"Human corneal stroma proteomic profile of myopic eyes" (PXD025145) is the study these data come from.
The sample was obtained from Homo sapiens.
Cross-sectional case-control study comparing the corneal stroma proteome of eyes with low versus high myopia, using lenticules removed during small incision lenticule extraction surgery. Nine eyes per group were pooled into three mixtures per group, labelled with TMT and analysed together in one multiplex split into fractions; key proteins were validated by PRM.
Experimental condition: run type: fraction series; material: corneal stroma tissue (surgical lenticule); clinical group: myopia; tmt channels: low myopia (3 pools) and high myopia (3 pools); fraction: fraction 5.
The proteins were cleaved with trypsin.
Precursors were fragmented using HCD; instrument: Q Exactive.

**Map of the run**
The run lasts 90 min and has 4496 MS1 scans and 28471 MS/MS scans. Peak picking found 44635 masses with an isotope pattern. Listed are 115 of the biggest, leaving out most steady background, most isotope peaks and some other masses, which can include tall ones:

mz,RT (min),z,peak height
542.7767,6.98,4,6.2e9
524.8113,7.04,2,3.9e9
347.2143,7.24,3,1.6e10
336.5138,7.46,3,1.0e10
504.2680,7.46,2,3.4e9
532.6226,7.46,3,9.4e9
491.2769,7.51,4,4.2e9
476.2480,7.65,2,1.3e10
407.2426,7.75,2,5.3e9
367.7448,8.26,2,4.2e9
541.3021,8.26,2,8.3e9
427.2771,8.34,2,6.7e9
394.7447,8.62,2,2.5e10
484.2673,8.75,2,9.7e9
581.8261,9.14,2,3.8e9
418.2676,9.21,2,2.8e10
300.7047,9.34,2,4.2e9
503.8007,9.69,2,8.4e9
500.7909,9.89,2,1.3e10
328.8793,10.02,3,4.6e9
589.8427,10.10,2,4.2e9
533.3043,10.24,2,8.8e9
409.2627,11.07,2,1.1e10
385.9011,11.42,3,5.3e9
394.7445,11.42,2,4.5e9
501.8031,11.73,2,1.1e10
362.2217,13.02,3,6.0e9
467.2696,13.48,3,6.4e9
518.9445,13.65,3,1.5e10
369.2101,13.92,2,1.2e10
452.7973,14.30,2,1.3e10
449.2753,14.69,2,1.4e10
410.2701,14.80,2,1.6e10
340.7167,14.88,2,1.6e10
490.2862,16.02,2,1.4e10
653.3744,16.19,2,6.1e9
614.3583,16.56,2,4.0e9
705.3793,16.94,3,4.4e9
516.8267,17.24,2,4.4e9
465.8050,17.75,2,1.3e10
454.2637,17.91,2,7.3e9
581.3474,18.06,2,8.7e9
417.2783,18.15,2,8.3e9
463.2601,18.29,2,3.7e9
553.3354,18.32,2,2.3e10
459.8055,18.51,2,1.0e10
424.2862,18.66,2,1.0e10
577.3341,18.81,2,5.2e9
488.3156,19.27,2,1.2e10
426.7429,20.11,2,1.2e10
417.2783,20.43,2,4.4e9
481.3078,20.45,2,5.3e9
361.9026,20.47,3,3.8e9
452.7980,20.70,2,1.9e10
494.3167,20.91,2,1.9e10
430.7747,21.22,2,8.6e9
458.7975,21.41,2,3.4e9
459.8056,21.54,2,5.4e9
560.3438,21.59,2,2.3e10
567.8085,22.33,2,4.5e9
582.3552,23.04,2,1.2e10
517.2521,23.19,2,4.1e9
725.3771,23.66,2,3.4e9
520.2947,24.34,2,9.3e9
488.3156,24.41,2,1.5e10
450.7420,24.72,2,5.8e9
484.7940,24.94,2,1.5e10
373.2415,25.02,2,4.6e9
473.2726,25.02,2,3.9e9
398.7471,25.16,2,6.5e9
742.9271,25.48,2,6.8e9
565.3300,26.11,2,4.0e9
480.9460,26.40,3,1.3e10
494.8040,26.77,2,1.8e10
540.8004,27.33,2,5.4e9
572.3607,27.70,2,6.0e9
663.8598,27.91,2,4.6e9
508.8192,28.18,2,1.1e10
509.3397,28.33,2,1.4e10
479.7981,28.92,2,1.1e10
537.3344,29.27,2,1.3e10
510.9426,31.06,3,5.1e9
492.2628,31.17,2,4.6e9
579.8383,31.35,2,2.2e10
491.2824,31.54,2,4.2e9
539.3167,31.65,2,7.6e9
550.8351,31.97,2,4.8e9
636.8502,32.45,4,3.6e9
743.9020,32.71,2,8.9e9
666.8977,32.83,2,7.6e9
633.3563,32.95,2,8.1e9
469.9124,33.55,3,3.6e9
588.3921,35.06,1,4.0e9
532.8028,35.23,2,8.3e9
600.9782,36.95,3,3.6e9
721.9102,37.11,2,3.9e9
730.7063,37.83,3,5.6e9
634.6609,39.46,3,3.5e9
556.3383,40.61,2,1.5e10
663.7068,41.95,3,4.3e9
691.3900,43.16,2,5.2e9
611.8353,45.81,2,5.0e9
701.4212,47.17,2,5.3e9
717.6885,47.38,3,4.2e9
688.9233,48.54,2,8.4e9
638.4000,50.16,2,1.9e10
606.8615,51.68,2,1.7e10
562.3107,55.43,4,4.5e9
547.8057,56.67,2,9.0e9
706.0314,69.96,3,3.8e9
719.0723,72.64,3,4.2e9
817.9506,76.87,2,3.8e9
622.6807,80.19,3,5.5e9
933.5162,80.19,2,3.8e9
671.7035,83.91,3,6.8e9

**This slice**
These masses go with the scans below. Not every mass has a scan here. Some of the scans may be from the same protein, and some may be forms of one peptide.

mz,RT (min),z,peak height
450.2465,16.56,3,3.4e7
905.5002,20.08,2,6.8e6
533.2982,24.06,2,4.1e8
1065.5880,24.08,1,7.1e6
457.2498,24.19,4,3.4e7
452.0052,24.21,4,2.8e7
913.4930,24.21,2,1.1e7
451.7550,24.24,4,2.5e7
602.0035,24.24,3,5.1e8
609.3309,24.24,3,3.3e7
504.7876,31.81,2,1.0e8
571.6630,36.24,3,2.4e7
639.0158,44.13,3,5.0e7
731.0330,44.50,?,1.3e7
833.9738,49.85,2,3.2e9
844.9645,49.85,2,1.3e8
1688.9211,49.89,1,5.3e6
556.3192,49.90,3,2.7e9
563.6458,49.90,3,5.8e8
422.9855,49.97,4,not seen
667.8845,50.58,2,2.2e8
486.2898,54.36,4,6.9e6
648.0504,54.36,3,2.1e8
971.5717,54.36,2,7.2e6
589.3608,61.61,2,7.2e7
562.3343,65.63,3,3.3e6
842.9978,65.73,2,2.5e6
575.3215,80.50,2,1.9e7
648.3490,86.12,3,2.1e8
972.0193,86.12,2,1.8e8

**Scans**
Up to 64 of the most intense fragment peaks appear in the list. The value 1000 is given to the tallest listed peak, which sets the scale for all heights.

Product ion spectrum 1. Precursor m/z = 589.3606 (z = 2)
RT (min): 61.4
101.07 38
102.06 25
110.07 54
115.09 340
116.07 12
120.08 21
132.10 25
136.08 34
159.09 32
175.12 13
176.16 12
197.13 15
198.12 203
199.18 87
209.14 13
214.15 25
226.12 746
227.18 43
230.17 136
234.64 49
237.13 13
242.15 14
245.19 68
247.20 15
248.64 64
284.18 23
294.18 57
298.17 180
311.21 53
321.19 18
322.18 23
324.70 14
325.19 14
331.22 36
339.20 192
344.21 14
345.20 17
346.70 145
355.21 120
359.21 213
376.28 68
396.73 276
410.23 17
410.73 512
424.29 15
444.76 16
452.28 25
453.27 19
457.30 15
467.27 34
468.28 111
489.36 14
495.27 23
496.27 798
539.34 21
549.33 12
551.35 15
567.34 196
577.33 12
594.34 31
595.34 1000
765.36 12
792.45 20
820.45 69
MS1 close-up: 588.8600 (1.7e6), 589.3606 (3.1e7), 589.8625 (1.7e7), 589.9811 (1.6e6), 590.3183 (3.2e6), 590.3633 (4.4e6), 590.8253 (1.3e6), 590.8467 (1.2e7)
Interpreted peaks:
132.10 y1 +L
245.19 y2 +L
359.21 b1 +[TMT6plex]-E
496.27 b2 +H
595.34 b3 +V
346.70 b4++ +P
820.45 b5 +Q
410.73 b5++
467.27 b6++ +L
227.18 y2-H2O
577.33 b3-H2O
331.22 a1
468.28 a2
567.34 a3
792.45 a5
197.13 internal-VP
198.12 internal-PQ-CO
209.14 internal-HV-CO
214.15 internal-QL-CO
226.12 internal-PQ
237.13 internal-HV
242.15 internal-QL
325.19 internal-VPQ
339.20 internal-PQL
452.28 internal-PQLL
101.07 immonium Q
102.06 immonium E
110.07 immonium H
230.17 intact tag
Top hit: [TMT6plex]-EHVPQLLL
Estimated confidence: 0.99

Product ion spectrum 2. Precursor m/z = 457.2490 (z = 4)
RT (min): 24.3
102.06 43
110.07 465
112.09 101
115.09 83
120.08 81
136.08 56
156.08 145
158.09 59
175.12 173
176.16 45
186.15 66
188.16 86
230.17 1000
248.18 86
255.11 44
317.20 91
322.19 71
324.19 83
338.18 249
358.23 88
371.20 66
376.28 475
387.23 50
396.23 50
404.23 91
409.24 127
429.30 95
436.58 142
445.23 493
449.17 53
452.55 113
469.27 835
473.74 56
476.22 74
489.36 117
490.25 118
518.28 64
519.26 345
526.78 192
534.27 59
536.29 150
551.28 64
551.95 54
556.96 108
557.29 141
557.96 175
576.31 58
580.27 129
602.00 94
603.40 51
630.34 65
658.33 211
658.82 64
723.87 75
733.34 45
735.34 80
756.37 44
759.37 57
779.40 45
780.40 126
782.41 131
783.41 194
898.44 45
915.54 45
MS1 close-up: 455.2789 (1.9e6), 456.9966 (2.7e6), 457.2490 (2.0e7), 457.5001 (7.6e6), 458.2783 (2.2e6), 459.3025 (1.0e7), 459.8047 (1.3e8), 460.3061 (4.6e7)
Interpreted peaks: none
Top hit: no confident match

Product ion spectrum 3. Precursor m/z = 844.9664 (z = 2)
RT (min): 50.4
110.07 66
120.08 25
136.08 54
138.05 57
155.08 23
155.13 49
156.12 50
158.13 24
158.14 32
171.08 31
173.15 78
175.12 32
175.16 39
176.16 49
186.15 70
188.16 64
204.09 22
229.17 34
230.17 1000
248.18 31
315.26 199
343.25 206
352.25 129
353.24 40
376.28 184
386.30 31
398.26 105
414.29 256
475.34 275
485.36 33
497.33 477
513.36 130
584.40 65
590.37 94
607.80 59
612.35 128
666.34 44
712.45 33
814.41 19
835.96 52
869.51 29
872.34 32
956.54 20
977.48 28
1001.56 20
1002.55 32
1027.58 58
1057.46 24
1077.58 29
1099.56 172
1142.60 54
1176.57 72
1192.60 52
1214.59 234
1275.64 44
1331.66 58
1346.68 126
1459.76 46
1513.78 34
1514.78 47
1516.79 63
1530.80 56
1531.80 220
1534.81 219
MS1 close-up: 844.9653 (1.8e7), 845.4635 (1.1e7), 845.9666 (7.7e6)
Interpreted peaks:
376.28 y1 +K[TMT6plex]
475.34 y2 +V
590.37 y3 +D
814.41 y5 +SD[Cation:Na]
977.48 y6 +Y
1176.57 y8 +AQ
1275.64 y9 +V
1346.68 y10 +A
343.25 b1 +[TMT6plex]-I
414.29 b2 +A
513.36 b3 +V
584.40 b4 +A
712.45 b5 +Q
1099.56 b8 +YSD[Cation:Na]
1214.59 b9 +D
315.26 a1
386.30 a2
485.36 a3
835.96 prec-H2O++
136.08 immonium Y
230.17 intact tag
Top hit: [TMT6plex]-IAVAQYSDDVK[TMT6plex] + a sodium ion in place of a proton (+21.982 Da) (site open)
Estimated confidence: 0.90

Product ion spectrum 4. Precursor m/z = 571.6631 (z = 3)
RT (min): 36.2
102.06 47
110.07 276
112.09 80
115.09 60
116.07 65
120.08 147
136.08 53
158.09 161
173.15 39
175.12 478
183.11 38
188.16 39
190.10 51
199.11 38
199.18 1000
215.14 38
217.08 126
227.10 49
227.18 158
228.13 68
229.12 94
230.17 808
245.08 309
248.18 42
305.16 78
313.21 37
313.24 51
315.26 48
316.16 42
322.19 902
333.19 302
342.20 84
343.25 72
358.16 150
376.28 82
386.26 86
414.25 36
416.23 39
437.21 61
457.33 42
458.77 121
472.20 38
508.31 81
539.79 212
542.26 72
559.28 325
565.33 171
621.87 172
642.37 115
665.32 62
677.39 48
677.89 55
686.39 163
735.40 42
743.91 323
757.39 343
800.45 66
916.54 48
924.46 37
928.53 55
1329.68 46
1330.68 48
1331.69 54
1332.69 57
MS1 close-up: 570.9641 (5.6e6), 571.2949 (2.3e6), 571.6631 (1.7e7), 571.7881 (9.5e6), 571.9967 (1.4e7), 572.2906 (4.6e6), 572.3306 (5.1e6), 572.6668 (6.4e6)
Interpreted peaks:
175.12 y1 +R
333.19 y3 +GT
559.28 y5 +PE
916.54 y6 +K[TMT6plex]
458.77 y6++
508.31 y7++ +V
565.33 y8++ +N
621.87 y9++ +L
686.39 y10++ +E
743.91 y11++ +D
800.45 y12++ +I
227.18 b2 +II
342.20 b3 +D
158.09 y1-NH3
316.16 y3-NH3
542.26 y5-NH3
677.39 y10-H2O++
735.40 y11-NH3++
199.18 a2
199.11 internal-PE-CO
217.08 internal-DE-CO
227.10 internal-PE
228.13 internal-LN
229.12 internal-ID
245.08 internal-DE
358.16 internal-IDE
457.33 internal-VK[TMT6plex]
472.20 internal-DELN
102.06 immonium E
112.09 immonium R-NH3
230.17 intact tag
677.89 y10-H2O++ 13C
Top hit: IIDELNVK[TMT6plex]PEGTR
Estimated confidence: 0.99

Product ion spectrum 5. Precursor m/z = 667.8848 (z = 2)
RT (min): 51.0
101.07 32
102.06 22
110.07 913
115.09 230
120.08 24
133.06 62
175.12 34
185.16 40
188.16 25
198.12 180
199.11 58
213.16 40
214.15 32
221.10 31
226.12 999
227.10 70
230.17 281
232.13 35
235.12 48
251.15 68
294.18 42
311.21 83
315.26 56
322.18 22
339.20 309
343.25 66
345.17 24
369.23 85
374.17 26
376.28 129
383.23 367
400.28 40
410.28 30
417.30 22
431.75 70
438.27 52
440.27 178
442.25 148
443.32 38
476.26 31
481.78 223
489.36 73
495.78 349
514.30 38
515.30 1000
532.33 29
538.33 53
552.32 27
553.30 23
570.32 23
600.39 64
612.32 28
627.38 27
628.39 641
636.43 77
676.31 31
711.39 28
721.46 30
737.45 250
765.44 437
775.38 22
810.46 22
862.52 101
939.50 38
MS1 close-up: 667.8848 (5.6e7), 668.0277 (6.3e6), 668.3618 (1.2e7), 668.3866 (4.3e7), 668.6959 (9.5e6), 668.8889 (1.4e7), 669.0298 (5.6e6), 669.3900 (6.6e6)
Interpreted peaks:
133.06 y1 +N
232.13 y2 +V
570.32 y5 +PQI
343.25 b1 +[TMT6plex]-I
400.28 b2 +G
515.30 b3 +D
628.39 b4 +L
765.44 b5 +H
383.23 b5++
431.75 b6++ +P
495.78 b7++ +Q
552.32 b8++ +I
553.30 y5-NH3
315.26 a1
600.39 a4
737.45 a5
185.16 internal-IV-CO
198.12 internal-PQ-CO
213.16 internal-IV
226.12 internal-PQ
235.12 internal-HP
251.15 internal-LH
339.20 internal-PQI
438.27 internal-PQIV
476.26 internal-LHPQ
101.07 immonium Q
110.07 immonium H
230.17 intact tag
Top hit: [TMT6plex]-IGDLHPQIVN
Estimated confidence: 0.99

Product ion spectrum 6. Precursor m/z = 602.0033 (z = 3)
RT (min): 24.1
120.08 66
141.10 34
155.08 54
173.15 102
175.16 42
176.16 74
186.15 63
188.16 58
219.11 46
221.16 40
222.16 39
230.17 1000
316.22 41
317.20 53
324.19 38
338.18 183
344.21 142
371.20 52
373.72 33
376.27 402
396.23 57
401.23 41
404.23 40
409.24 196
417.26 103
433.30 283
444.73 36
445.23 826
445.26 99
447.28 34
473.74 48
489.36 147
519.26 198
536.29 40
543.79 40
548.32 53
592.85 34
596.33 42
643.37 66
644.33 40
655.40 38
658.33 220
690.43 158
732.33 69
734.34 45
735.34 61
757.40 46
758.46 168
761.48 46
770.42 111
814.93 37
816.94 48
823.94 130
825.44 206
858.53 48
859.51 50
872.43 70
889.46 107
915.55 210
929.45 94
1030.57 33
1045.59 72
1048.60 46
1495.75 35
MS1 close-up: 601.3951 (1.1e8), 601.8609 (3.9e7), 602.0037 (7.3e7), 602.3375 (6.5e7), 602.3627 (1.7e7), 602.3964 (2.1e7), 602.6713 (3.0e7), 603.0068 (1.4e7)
Interpreted peaks:
376.27 y1 +K[TMT6plex]
489.36 y2 +L
690.43 y4 +SN
761.48 y5 +A
858.53 y6 +P
915.55 y7 +G
1030.57 y8 +D
643.37 y10++ +RV
317.20 b1 +[TMT6plex]-S
404.23 b2 +S
519.26 b3 +D
338.18 b4++ +R
889.46 b6 +VD
445.23 b6++
473.74 b7++ +G
658.33 b11++
757.40 b5-NH3
872.43 b6-NH3
929.45 b7-NH3
596.33 prec-NH3+++
155.08 internal-GP
371.20 internal-DRV
230.17 intact tag
Top hit: [TMT6plex]-SSDRVDGPASNLK[TMT6plex]
Estimated confidence: 0.99
Probably mixed in: [TMT6plex]-NTPIDGK[TMT6plex], 2+, precursor 601.86. Ions: y2 433.30, b2 445.26, y3 548.32, b4 655.40, y5 758.46, b5 770.42

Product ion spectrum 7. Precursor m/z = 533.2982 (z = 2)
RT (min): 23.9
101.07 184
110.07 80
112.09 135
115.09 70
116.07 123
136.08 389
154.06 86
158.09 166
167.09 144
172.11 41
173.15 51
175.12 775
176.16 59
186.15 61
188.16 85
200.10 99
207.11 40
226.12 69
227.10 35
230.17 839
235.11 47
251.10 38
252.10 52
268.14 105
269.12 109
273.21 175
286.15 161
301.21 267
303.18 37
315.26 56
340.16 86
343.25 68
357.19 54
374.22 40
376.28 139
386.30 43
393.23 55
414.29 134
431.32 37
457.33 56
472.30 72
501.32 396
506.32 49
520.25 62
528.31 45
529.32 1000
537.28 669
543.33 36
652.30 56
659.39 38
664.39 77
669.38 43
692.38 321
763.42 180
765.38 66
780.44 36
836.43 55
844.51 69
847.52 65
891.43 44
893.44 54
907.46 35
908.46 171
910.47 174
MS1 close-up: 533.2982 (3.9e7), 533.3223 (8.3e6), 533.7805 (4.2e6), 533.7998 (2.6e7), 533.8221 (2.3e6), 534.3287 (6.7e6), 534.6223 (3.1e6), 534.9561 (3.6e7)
Interpreted peaks:
175.12 y1 +R
303.18 y2 +Q
374.22 y3 +A
537.28 y4 +Y
652.30 y5 +D
765.38 y6 +L
301.21 b1 +[TMT6plex]-A
414.29 b2 +L
529.32 b3 +D
692.38 b4 +Y
763.42 b5 +A
158.09 y1-NH3
286.15 y2-NH3
357.19 y3-NH3
520.25 y4-NH3
273.21 a1
386.30 a2
501.32 a3
664.39 a4
172.11 internal-AQ-CO
200.10 internal-AQ
207.11 internal-YA-CO
235.11 internal-YA
101.07 immonium Q
112.09 immonium R-NH3
136.08 immonium Y
230.17 intact tag
Top hit: [TMT6plex]-ALDYAQR
Estimated confidence: 0.99

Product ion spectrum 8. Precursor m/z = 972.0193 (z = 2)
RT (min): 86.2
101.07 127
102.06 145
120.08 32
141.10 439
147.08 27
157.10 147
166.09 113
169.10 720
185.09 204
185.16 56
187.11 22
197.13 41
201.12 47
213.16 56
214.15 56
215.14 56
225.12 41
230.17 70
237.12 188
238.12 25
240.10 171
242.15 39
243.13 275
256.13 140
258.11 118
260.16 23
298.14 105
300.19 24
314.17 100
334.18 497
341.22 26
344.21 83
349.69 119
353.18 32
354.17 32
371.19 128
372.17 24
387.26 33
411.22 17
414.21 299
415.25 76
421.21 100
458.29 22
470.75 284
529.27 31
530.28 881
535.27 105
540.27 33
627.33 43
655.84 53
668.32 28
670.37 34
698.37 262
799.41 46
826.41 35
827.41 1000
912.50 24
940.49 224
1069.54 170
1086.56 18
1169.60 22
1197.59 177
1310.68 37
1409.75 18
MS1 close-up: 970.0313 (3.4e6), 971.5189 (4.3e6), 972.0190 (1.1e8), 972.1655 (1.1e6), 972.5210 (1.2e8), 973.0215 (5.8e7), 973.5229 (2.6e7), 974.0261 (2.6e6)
Interpreted peaks:
166.09 y1 +F
237.12 y2 +A
334.18 y3 +P
421.21 y4 +S
344.21 b1 +[TMT6plex]-N
415.25 b2 +A
530.28 b3 +D
627.33 b4 +P
698.37 b5 +A
827.41 b6 +E
940.49 b7 +L
1069.54 b8 +E
1197.59 b9 +Q
1310.68 b10 +I
1409.75 b11 +V
387.26 a2
670.37 a5
799.41 a6
912.50 a7
1169.60 a9
141.10 internal-PA-CO
157.10 internal-SP-CO
169.10 internal-PA
185.09 internal-SP
185.16 internal-IV-CO
201.12 internal-LS
213.16 internal-IV
214.15 internal-QI-CO
215.14 internal-EL-CO
225.12 internal-EL-H2O
238.12 internal-SPA-H2O
240.10 internal-EQ-H2O
242.15 internal-QI
243.13 internal-EL
256.13 internal-SPA
258.11 internal-EQ
298.14 internal-PAE
300.19 internal-VLS
314.17 internal-AEL
341.22 internal-QIV
353.18 internal-LEQ-H2O
354.17 internal-ELE-H2O
371.19 internal-LEQ
372.17 internal-ELE
411.22 internal-PAEL
540.27 internal-PAELE
668.32 internal-PAELEQ
101.07 immonium Q
102.06 immonium E
120.08 immonium F
230.17 intact tag
Top hit: [TMT6plex]-NADPAELEQIVLSPAF
Estimated confidence: 0.99

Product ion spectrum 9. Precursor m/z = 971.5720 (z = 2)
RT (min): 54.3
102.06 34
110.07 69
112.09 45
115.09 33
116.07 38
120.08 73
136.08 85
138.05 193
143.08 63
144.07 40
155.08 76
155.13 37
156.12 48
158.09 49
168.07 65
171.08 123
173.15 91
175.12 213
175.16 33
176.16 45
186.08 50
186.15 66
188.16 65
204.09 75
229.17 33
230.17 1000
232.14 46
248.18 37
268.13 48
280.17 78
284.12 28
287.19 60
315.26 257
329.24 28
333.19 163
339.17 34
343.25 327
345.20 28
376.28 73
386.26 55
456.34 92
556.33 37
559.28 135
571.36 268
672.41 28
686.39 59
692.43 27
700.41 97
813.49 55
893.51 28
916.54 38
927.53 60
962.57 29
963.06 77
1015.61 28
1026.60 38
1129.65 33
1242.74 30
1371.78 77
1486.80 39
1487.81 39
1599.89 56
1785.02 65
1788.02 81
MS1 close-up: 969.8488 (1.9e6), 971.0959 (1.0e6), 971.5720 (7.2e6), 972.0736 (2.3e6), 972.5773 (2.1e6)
Relative to scan 4, the neutral mass is about 229.16 Da heavier. Shared peaks include scan 4's y1, y3, y5, y6 and y10++. Moved by the same mass: that scan's b2 to 456.34, b3 to 571.36.
Interpreted peaks:
175.12 y1 +R
333.19 y3 +GT
559.28 y5 +PE
916.54 y6 +K[TMT6plex]
1015.61 y7 +V
1129.65 y8 +N
1242.74 y9 +L
1371.78 y10 +E
686.39 y10++
1486.80 y11 +D
1599.89 y12 +I
343.25 b1 +[TMT6plex]-I
456.34 b2 +I
571.36 b3 +D
700.41 b4 +E
813.49 b5 +L
927.53 b6 +N
1026.60 b7 +V
692.43 b8++ +K[TMT6plex]
158.09 y1-NH3
556.33 y8-H2O++
315.26 a1
672.41 a4
962.57 prec-H2O++
963.06 prec-NH3++
284.12 internal-PEG
102.06 immonium E
112.09 immonium R-NH3
230.17 intact tag
1487.81 y11 13C
Top hit: [TMT6plex]-IIDELNVK[TMT6plex]PEGTR
Estimated confidence: 0.99

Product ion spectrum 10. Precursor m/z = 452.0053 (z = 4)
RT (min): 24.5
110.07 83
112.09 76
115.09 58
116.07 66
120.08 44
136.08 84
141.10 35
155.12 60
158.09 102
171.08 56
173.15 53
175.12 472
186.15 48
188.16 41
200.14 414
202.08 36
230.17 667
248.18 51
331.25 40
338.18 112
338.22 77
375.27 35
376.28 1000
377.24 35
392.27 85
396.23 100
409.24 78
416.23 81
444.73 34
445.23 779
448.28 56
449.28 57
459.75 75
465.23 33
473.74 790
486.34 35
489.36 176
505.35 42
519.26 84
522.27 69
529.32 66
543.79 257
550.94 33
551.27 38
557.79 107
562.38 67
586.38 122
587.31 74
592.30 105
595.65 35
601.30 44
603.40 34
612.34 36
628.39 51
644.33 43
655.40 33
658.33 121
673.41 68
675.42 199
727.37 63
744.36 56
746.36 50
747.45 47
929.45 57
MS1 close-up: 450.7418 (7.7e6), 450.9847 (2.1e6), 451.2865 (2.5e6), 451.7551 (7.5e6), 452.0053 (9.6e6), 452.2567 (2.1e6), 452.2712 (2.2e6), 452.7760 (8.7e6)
Interpreted peaks:
376.28 y1 +K[TMT6plex]
489.36 y2 +L
603.40 y3 +N
519.26 b3 +[TMT6plex]-SSD
338.18 b4++ +R
445.23 b6++ +VD
473.74 b7++ +G
522.27 b8++ +P
557.79 b9++ +A
601.30 b10++ +S
658.33 b11++ +N
586.38 y3-NH3
673.41 y4-NH3
929.45 b7-NH3
465.23 b7-NH3++
592.30 b10-H2O++
202.08 internal-SN
112.09 immonium R-NH3
230.17 intact tag
Top hit: [TMT6plex]-SSDRVDGPASNLK[TMT6plex] selected as M+1
Estimated confidence: 0.99

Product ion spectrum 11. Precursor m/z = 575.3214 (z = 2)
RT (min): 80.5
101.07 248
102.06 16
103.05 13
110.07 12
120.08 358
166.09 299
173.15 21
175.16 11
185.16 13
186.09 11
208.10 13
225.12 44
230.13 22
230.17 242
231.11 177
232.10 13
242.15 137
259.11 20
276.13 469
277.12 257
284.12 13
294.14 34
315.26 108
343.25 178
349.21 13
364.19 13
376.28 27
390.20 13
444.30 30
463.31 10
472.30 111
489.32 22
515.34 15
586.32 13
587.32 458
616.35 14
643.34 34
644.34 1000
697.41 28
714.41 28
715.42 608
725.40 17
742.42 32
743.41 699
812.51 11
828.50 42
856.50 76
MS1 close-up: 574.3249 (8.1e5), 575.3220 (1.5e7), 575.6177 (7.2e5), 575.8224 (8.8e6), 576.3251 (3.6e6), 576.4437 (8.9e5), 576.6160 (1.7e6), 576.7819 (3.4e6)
Interpreted peaks:
166.09 y1 +F
294.14 y2 +Q
343.25 b1 +[TMT6plex]-I
472.30 b2 +E
587.32 b3 +D
644.34 b4 +G
743.41 b5 +V
856.50 b6 +L
276.13 y2-H2O
277.12 y2-NH3
390.20 y3-NH3
725.40 b5-H2O
315.26 a1
444.30 a2
616.35 a4
715.42 a5
828.50 a6
242.15 internal-LQ
101.07 immonium Q
102.06 immonium E
120.08 immonium F
230.17 intact tag
Top hit: [TMT6plex]-IEDGVLQF
Estimated confidence: 0.99

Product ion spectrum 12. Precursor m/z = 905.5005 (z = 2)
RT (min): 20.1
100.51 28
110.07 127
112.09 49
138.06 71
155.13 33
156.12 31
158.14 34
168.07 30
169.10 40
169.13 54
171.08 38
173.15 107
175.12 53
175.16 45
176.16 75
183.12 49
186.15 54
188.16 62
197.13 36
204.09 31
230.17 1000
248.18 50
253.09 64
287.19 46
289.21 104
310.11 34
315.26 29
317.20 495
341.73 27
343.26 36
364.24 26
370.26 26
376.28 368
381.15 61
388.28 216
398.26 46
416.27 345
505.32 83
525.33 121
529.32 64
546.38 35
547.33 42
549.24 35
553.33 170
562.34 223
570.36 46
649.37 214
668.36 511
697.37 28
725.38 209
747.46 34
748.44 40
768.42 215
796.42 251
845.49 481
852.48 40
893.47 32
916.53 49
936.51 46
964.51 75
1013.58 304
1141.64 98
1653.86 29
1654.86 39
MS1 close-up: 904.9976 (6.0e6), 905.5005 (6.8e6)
Interpreted peaks:
376.28 y1 +K[TMT6plex]
505.32 y2 +E
562.34 y3 +G
649.37 y4 +S
748.44 y5 +V
845.49 y6 +P
916.53 y7 +A
1013.58 y8 +P
1141.64 y10 +GA
697.37 y12++ +HN[Deamidated]
317.20 b1 +[TMT6plex]-S
416.27 b2 +V
553.33 b3 +H
668.36 b4 +N[Deamidated]
725.38 b5 +G
796.42 b6 +A
893.47 b7 +P
964.51 b8 +A
398.26 b2-H2O
289.21 a1
388.28 a2
525.33 a3
768.42 a6
936.51 a8
169.10 internal-AP
169.13 internal-PV-CO
197.13 internal-PV
253.09 internal-HN[Deamidated]
310.11 internal-HN[Deamidated]G
381.15 internal-HN[Deamidated]GA
110.07 immonium H
230.17 intact tag
Top hit: [TMT6plex]-SVHN[Deamidated]GAPAPVSGEK[TMT6plex] selected as M+1
Estimated confidence: 0.90

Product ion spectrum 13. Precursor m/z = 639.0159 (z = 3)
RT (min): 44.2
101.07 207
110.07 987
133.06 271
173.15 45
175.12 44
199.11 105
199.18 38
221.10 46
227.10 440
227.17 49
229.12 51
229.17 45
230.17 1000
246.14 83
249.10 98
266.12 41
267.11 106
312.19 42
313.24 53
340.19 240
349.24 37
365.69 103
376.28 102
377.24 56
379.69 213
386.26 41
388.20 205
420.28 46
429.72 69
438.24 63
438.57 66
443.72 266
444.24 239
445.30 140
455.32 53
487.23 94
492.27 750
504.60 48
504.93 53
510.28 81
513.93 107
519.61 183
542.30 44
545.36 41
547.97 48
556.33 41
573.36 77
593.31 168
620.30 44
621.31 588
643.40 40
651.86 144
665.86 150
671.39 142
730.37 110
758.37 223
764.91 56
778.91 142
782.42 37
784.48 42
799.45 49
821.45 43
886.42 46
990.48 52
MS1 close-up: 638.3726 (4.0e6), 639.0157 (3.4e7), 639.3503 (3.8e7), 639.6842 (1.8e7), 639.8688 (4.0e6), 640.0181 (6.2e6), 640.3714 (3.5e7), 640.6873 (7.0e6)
Interpreted peaks:
133.06 y1 +N
246.14 y2 +L
377.24 b1 +[TMT6plex]-F
492.27 b2 +D
621.31 b3 +E
758.37 b4 +H
379.69 b4++
886.42 b5 +Q
443.72 b5++
487.23 b6++ +S
665.86 b7++ +K[TMT6plex]
778.91 b9++ +PE
229.12 y2-NH3
349.24 a1
593.31 a3
730.37 a4
199.11 internal-PE-CO
199.18 internal-IL-CO
227.10 internal-PE
227.17 internal-IL
249.10 internal-EH-H2O
266.12 internal-HQ
267.11 internal-EH
340.19 internal-PEI
445.30 internal-SK[TMT6plex]
455.32 internal-K[TMT6plex]P
573.36 internal-QSK[TMT6plex]
671.39 internal-SK[TMT6plex]PE
101.07 immonium Q
110.07 immonium H
230.17 intact tag
Top hit: [TMT6plex]-FDEHQSK[TMT6plex]PEILN
Estimated confidence: 0.99

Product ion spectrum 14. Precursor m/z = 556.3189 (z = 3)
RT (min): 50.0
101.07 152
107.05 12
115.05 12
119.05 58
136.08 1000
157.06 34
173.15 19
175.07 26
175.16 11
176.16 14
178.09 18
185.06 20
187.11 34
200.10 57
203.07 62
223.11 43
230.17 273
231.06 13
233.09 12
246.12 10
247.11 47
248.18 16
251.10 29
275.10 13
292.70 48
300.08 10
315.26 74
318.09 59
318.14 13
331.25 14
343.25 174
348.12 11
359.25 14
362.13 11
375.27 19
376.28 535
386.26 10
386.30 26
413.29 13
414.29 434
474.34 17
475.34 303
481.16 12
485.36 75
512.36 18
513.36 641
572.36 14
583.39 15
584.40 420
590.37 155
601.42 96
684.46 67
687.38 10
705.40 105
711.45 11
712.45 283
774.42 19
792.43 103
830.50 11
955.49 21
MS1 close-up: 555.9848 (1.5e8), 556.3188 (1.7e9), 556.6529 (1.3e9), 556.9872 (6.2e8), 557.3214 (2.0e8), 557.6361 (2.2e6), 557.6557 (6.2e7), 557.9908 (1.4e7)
Compared with scan 3, the neutral mass is about 21.98 Da lighter. Shared peaks include that scan's b1, b2, b3, b4, b5, y1, y2 and y3. Moved by the same mass: scan 3's y5 to 792.43, y6 to 955.49.
Interpreted peaks:
376.28 y1 +K[TMT6plex]
475.34 y2 +V
590.37 y3 +D
705.40 y4 +D
792.43 y5 +S
955.49 y6 +Y
343.25 b1 +[TMT6plex]-I
414.29 b2 +A
513.36 b3 +V
584.40 b4 +A
712.45 b5 +Q
359.25 y1-NH3
572.36 y3-H2O
687.38 y4-H2O
774.42 y5-H2O
315.26 a1
386.30 a2
485.36 a3
684.46 a5
175.07 internal-SD-CO
185.06 internal-SD-H2O
200.10 internal-AQ
203.07 internal-SD
223.11 internal-YS-CO
231.06 internal-DD
233.09 internal-YS-H2O
251.10 internal-YS
300.08 internal-SDD-H2O
318.09 internal-SDD
481.16 internal-YSDD
101.07 immonium Q
136.08 immonium Y
230.17 intact tag
Top hit: [TMT6plex]-IAVAQYSDDVK[TMT6plex]
Estimated confidence: 0.99

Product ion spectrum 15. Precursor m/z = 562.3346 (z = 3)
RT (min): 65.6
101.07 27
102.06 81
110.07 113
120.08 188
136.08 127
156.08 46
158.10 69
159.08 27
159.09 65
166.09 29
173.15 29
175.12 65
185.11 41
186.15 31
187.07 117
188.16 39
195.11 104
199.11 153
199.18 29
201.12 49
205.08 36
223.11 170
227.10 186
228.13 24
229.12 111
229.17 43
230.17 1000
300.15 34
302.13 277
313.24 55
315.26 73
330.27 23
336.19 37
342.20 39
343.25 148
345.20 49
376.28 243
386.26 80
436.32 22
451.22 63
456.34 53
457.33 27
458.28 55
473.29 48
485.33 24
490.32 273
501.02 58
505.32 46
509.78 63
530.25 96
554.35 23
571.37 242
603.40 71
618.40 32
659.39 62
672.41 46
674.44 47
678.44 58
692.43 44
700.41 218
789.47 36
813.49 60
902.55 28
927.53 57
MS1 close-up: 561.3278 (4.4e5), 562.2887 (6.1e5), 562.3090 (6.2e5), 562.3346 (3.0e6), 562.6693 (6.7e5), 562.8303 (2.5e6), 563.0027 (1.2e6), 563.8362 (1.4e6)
Against scan 9, this peptide measures about 257.15 Da lighter. The peaks in common include that scan's b1, b2, b3, b4, b5, b6 and b8++. Shifted by that mass: that scan's y5 to 302.13 (y3 here), y6 to 659.39 (y4 here).
Interpreted peaks:
205.08 y2 +EG
302.13 y3 +P
659.39 y4 +K[TMT6plex]
343.25 b1 +[TMT6plex]-I
456.34 b2 +I
571.37 b3 +D
700.41 b4 +E
813.49 b5 +L
927.53 b6 +N
692.43 b8++ +VK[TMT6plex]
187.07 y2-H2O
315.26 a1
672.41 a4
102.06 immonium E
230.17 intact tag
Top hit: [TMT6plex]-IIDELNVK[TMT6plex]PEG
Estimated confidence: 0.99

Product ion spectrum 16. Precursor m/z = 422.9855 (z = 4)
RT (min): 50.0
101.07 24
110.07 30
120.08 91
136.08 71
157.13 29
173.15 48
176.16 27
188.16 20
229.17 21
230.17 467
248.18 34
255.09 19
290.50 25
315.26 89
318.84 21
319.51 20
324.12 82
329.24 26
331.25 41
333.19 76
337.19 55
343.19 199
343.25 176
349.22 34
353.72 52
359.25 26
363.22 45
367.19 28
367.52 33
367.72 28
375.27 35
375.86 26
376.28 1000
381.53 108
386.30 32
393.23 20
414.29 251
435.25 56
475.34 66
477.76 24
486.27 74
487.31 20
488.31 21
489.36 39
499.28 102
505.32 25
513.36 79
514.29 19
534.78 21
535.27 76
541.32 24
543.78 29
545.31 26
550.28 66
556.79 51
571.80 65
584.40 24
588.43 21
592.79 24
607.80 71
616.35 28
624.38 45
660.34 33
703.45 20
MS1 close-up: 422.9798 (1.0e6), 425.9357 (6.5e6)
Same neutral mass as scan 3, at another charge and at about the same time. Recurring here: scan 3's b1, b2, b3, b4, y1 and y2.
Interpreted peaks:
376.28 y1 +K[TMT6plex]
475.34 y2 +V
343.25 b1 +[TMT6plex]-I
414.29 b2 +A
513.36 b3 +V
584.40 b4 +A
359.25 y1-NH3
315.26 a1
386.30 a2
101.07 immonium Q
136.08 immonium Y
230.17 intact tag
Top hit: [TMT6plex]-IAVAQYSDDVK[TMT6plex] and a sodium ion in place of a proton (+21.982 Da), position not fixed by the fragments
Estimated confidence: 0.90

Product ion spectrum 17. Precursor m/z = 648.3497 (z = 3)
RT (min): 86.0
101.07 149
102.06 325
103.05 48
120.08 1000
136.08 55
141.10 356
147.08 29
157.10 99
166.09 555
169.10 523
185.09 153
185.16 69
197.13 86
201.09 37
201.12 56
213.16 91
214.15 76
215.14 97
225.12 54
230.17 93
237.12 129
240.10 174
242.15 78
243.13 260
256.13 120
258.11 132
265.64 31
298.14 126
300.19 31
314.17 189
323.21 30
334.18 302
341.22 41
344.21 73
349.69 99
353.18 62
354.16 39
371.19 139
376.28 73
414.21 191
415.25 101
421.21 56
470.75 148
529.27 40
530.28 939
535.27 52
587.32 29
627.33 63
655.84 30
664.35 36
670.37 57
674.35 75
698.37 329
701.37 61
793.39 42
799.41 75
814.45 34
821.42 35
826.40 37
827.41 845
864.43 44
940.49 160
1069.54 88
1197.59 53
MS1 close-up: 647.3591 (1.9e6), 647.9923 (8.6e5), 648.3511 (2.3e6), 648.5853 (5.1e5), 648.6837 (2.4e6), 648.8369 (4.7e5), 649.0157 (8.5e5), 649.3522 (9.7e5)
Same neutral mass as scan 8, at another charge and at about the same time. The peaks in common include that scan's b6, b7, b8, b9, y1, y2, y3 and y4.
Interpreted peaks:
166.09 y1 +F
237.12 y2 +A
334.18 y3 +P
421.21 y4 +S
344.21 b1 +[TMT6plex]-N
415.25 b2 +A
530.28 b3 +D
627.33 b4 +P
698.37 b5 +A
827.41 b6 +E
940.49 b7 +L
1069.54 b8 +E
1197.59 b9 +Q
670.37 a5
799.41 a6
141.10 internal-PA-CO
157.10 internal-SP-CO
169.10 internal-PA
185.09 internal-SP
185.16 internal-IV-CO
201.09 internal-AE
201.12 internal-LS
213.16 internal-IV
214.15 internal-QI-CO
215.14 internal-EL-CO
225.12 internal-EL-H2O
240.10 internal-EQ-H2O
242.15 internal-QI
243.13 internal-EL
256.13 internal-SPA
258.11 internal-EQ
298.14 internal-PAE
300.19 internal-VLS
314.17 internal-AEL
341.22 internal-QIV
353.18 internal-LEQ-H2O
371.19 internal-LEQ
101.07 immonium Q
102.06 immonium E
120.08 immonium F
230.17 intact tag
Top hit: [TMT6plex]-NADPAELEQIVLSPAF
Estimated confidence: 0.99

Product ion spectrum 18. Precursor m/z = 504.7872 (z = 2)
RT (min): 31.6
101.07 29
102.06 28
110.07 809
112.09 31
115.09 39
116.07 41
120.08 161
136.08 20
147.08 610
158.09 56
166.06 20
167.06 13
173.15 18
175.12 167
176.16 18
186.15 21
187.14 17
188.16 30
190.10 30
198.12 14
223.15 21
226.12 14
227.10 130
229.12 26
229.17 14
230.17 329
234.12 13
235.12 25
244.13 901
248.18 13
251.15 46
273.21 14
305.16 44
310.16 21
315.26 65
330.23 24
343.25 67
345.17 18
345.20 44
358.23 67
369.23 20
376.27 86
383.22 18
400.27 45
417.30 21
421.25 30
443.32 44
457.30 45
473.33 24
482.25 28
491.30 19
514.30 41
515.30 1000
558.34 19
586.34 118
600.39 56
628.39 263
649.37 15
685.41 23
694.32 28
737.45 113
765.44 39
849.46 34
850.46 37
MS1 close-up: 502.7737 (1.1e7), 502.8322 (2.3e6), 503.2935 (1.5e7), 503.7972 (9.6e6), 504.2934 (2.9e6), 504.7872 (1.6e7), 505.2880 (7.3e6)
Compared with scan 5, this peptide measures about 326.20 Da lighter. The peaks in common include scan 5's b1, b2, b3, b4, b5 and b5++. Moved by the same mass: that scan's y5 to 244.13 (y2 here).
Interpreted peaks:
147.08 y1 +Q
244.13 y2 +P
343.25 b1 +[TMT6plex]-I
400.27 b2 +G
515.30 b3 +D
628.39 b4 +L
765.44 b5 +H
383.22 b5++
226.12 y2-H2O
227.10 y2-NH3
315.26 a1
600.39 a4
737.45 a5
223.15 internal-LH-CO
229.12 internal-DL
235.12 internal-HP
251.15 internal-LH
101.07 immonium Q
110.07 immonium H
230.17 intact tag
Top hit: [TMT6plex]-IGDLHPQ
Estimated confidence: 0.95

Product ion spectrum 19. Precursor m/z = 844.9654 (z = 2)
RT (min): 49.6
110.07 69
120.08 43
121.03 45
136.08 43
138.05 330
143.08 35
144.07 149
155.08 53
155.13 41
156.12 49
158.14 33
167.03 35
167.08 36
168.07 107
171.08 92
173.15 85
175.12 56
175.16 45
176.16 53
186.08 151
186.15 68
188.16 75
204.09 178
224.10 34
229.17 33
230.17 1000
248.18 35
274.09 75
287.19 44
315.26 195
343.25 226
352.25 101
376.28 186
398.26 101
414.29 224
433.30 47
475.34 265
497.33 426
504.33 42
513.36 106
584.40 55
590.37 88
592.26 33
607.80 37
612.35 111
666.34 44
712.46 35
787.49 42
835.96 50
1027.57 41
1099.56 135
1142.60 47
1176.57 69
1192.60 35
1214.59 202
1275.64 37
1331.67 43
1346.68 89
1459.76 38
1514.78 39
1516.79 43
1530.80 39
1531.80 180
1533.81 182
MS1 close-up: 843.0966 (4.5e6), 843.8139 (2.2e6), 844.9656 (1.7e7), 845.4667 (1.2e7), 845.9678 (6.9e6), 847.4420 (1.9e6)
Same precursor as scan 3. The peaks in common include scan 3's b8, b9, y1, y2, y3, y8, y9 and y10.
Interpreted peaks:
376.28 y1 +K[TMT6plex]
475.34 y2 +V
590.37 y3 +D
1176.57 y8
1275.64 y9 +V
1346.68 y10 +A
343.25 b1 +[TMT6plex]-I
414.29 b2 +A
513.36 b3 +V
584.40 b4 +A
712.46 b5 +Q
1099.56 b8 +YSD[Cation:Na]
1214.59 b9 +D
315.26 a1
835.96 prec-H2O++
136.08 immonium Y
230.17 intact tag
Top hit: [TMT6plex]-IAVAQYSDDVK[TMT6plex], carrying a sodium ion in place of a proton (+21.982 Da) at an undetermined site
Estimated confidence: 0.90

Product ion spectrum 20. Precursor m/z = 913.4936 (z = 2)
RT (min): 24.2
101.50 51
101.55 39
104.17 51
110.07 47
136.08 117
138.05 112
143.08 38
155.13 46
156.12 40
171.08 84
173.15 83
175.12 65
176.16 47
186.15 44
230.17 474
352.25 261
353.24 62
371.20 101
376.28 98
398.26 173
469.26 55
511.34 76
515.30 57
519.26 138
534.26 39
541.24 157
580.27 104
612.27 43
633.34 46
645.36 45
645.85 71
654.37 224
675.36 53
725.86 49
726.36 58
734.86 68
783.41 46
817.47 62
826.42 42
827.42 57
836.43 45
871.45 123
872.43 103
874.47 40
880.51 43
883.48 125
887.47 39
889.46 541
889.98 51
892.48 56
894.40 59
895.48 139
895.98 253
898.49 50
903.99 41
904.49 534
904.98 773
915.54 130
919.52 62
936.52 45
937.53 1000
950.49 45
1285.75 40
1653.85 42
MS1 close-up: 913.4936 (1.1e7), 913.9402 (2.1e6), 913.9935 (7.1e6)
Interpreted peaks: none
Top hit: unassigned

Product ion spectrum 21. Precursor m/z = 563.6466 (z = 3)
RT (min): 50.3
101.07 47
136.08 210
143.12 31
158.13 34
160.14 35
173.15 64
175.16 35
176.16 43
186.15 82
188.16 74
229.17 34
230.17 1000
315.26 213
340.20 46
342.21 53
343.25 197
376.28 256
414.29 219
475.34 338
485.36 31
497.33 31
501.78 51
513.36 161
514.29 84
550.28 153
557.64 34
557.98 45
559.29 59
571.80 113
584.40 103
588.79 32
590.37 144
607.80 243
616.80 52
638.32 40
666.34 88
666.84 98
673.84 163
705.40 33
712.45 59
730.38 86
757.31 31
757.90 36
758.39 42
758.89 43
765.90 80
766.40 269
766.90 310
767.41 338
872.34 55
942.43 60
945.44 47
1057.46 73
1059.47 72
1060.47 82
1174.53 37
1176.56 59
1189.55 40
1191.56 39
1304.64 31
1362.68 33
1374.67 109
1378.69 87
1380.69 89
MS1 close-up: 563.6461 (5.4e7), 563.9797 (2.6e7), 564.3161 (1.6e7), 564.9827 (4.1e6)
Same neutral mass as scan 3, at another charge and at about the same time. Recurring here: that scan's b2, b3, b4, b5, y1, y2, y3 and y8.
Interpreted peaks:
376.28 y1 +K[TMT6plex]
475.34 y2 +V
590.37 y3 +D
1176.56 y8
588.79 y8++
638.32 y9++ +V
673.84 y10++ +A
343.25 b1 +[TMT6plex]-I
414.29 b2 +A
513.36 b3 +V
584.40 b4 +A
712.45 b5 +Q
315.26 a1
485.36 a3
557.64 prec-H2O+++
557.98 prec-NH3+++
101.07 immonium Q
136.08 immonium Y
230.17 intact tag
Top hit: [TMT6plex]-IAVAQYSDDVK[TMT6plex] with a sodium ion in place of a proton (+21.982 Da); the site is not settled
Estimated confidence: 0.90

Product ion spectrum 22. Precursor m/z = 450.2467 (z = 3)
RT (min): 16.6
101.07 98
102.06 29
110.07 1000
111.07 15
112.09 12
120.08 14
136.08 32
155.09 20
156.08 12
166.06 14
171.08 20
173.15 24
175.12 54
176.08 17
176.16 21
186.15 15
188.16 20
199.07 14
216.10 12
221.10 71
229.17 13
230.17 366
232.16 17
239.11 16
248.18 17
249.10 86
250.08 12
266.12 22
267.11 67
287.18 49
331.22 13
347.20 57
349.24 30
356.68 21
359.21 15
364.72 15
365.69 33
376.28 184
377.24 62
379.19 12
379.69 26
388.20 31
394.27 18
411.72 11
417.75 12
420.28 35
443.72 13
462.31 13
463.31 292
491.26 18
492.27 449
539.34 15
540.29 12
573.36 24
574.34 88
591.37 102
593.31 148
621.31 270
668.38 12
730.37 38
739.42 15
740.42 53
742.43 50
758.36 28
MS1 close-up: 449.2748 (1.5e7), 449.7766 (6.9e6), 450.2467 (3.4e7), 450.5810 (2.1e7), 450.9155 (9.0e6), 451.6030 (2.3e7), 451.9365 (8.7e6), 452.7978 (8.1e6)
Against scan 13, this peptide measures about 566.31 Da lighter. Shared peaks include that scan's b1, b2, b3, b4, b4++ and b5++.
Interpreted peaks:
376.28 y1 +K[TMT6plex]
463.31 y2 +S
232.16 y2++
591.37 y3 +Q
364.72 y4++ +H
377.24 b1 +[TMT6plex]-F
492.27 b2 +D
621.31 b3 +E
758.36 b4 +H
379.69 b4++
443.72 b5++ +Q
573.36 y3-H2O
574.34 y3-NH3
287.18 y3-H2O++
349.24 a1
593.31 a3
730.37 a4
216.10 internal-QS
239.11 internal-EH-CO
249.10 internal-EH-H2O
266.12 internal-HQ
267.11 internal-EH
101.07 immonium Q
102.06 immonium E
110.07 immonium H
120.08 immonium F
230.17 intact tag
Top hit: [TMT6plex]-FDEHQSK[TMT6plex]
Estimated confidence: 0.99

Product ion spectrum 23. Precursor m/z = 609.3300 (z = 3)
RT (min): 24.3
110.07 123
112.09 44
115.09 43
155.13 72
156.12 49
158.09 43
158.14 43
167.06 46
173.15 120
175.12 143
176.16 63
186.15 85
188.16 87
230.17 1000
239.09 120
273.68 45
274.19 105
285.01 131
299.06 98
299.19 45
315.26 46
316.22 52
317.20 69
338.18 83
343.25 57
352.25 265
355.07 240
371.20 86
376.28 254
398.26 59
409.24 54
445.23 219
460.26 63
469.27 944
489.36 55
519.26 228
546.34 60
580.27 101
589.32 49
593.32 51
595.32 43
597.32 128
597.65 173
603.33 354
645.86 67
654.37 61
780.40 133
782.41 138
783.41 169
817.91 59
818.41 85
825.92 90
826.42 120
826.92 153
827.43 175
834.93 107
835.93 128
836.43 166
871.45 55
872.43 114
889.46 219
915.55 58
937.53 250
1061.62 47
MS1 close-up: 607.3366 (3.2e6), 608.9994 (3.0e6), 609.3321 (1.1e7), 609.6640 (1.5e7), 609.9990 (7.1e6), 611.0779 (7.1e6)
Interpreted peaks: none
Top hit: none found

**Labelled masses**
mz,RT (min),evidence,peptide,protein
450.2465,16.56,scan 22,[TMT6plex]-FDEHQSK[TMT6plex],COL6A3
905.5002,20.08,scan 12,[TMT6plex]-SVHN[Deamidated]GAPAPVSGEK[TMT6plex] selected as M+1,COL6A3
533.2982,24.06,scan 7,[TMT6plex]-ALDYAQR,COL6A3
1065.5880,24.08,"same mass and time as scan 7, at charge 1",[TMT6plex]-ALDYAQR,COL6A3
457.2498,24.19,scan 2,unknown,-
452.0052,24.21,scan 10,[TMT6plex]-SSDRVDGPASNLK[TMT6plex] selected as M+1,COL6A3
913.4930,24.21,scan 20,unknown,-
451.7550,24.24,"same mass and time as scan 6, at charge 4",[TMT6plex]-SSDRVDGPASNLK[TMT6plex],COL6A3
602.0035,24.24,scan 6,[TMT6plex]-SSDRVDGPASNLK[TMT6plex],COL6A3
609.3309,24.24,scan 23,unknown,-
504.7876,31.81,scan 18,[TMT6plex]-IGDLHPQ,COL6A3
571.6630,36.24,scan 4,IIDELNVK[TMT6plex]PEGTR,COL6A3
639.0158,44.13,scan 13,[TMT6plex]-FDEHQSK[TMT6plex]PEILN,COL6A3
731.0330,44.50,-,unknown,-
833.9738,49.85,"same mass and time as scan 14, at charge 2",[TMT6plex]-IAVAQYSDDVK[TMT6plex],COL6A3
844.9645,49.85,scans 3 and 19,[TMT6plex]-IAVAQYSDDVK[TMT6plex] + a sodium ion in place of a proton (+21.982 Da) (site open),COL6A3
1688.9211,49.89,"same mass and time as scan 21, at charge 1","[TMT6plex]-IAVAQYSDDVK[TMT6plex], carrying a sodium ion in place of a proton (+21.982 Da) at an undetermined site",COL6A3
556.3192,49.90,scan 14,[TMT6plex]-IAVAQYSDDVK[TMT6plex],COL6A3
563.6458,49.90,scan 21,"[TMT6plex]-IAVAQYSDDVK[TMT6plex] plus a sodium ion in place of a proton (+21.982 Da), site not determined",COL6A3
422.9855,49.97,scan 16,"[TMT6plex]-IAVAQYSDDVK[TMT6plex] and a sodium ion in place of a proton (+21.982 Da), position not fixed by the fragments",COL6A3
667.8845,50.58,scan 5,[TMT6plex]-IGDLHPQIVN,COL6A3
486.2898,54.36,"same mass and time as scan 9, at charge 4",[TMT6plex]-IIDELNVK[TMT6plex]PEGTR,COL6A3
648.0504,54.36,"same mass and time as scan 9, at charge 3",[TMT6plex]-IIDELNVK[TMT6plex]PEGTR,COL6A3
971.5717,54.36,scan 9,[TMT6plex]-IIDELNVK[TMT6plex]PEGTR,COL6A3
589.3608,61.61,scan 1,[TMT6plex]-EHVPQLLL,COL6A3
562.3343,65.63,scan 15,[TMT6plex]-IIDELNVK[TMT6plex]PEG,COL6A3
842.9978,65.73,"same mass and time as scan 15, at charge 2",[TMT6plex]-IIDELNVK[TMT6plex]PEG,COL6A3
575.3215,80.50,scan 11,[TMT6plex]-IEDGVLQF,COL6A3
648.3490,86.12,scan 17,[TMT6plex]-NADPAELEQIVLSPAF,COL6A3
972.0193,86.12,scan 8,[TMT6plex]-NADPAELEQIVLSPAF,COL6A3

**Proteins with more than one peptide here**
- Scans 1, 3, 4, 5, 6, 7, 8, 9, 10, 11, 12, 13, 14, 15, 16, 17, 18, 19, 21 and 22: 13 peptides of Collagen alpha-3(VI) chain (COL6A3, P12111). These scans cover residues 741-748, 862-885, 890-901, 919-925, 936-943, 952-964, 977-992, 1002-1011 and 1015-1028 of its 3177 residues.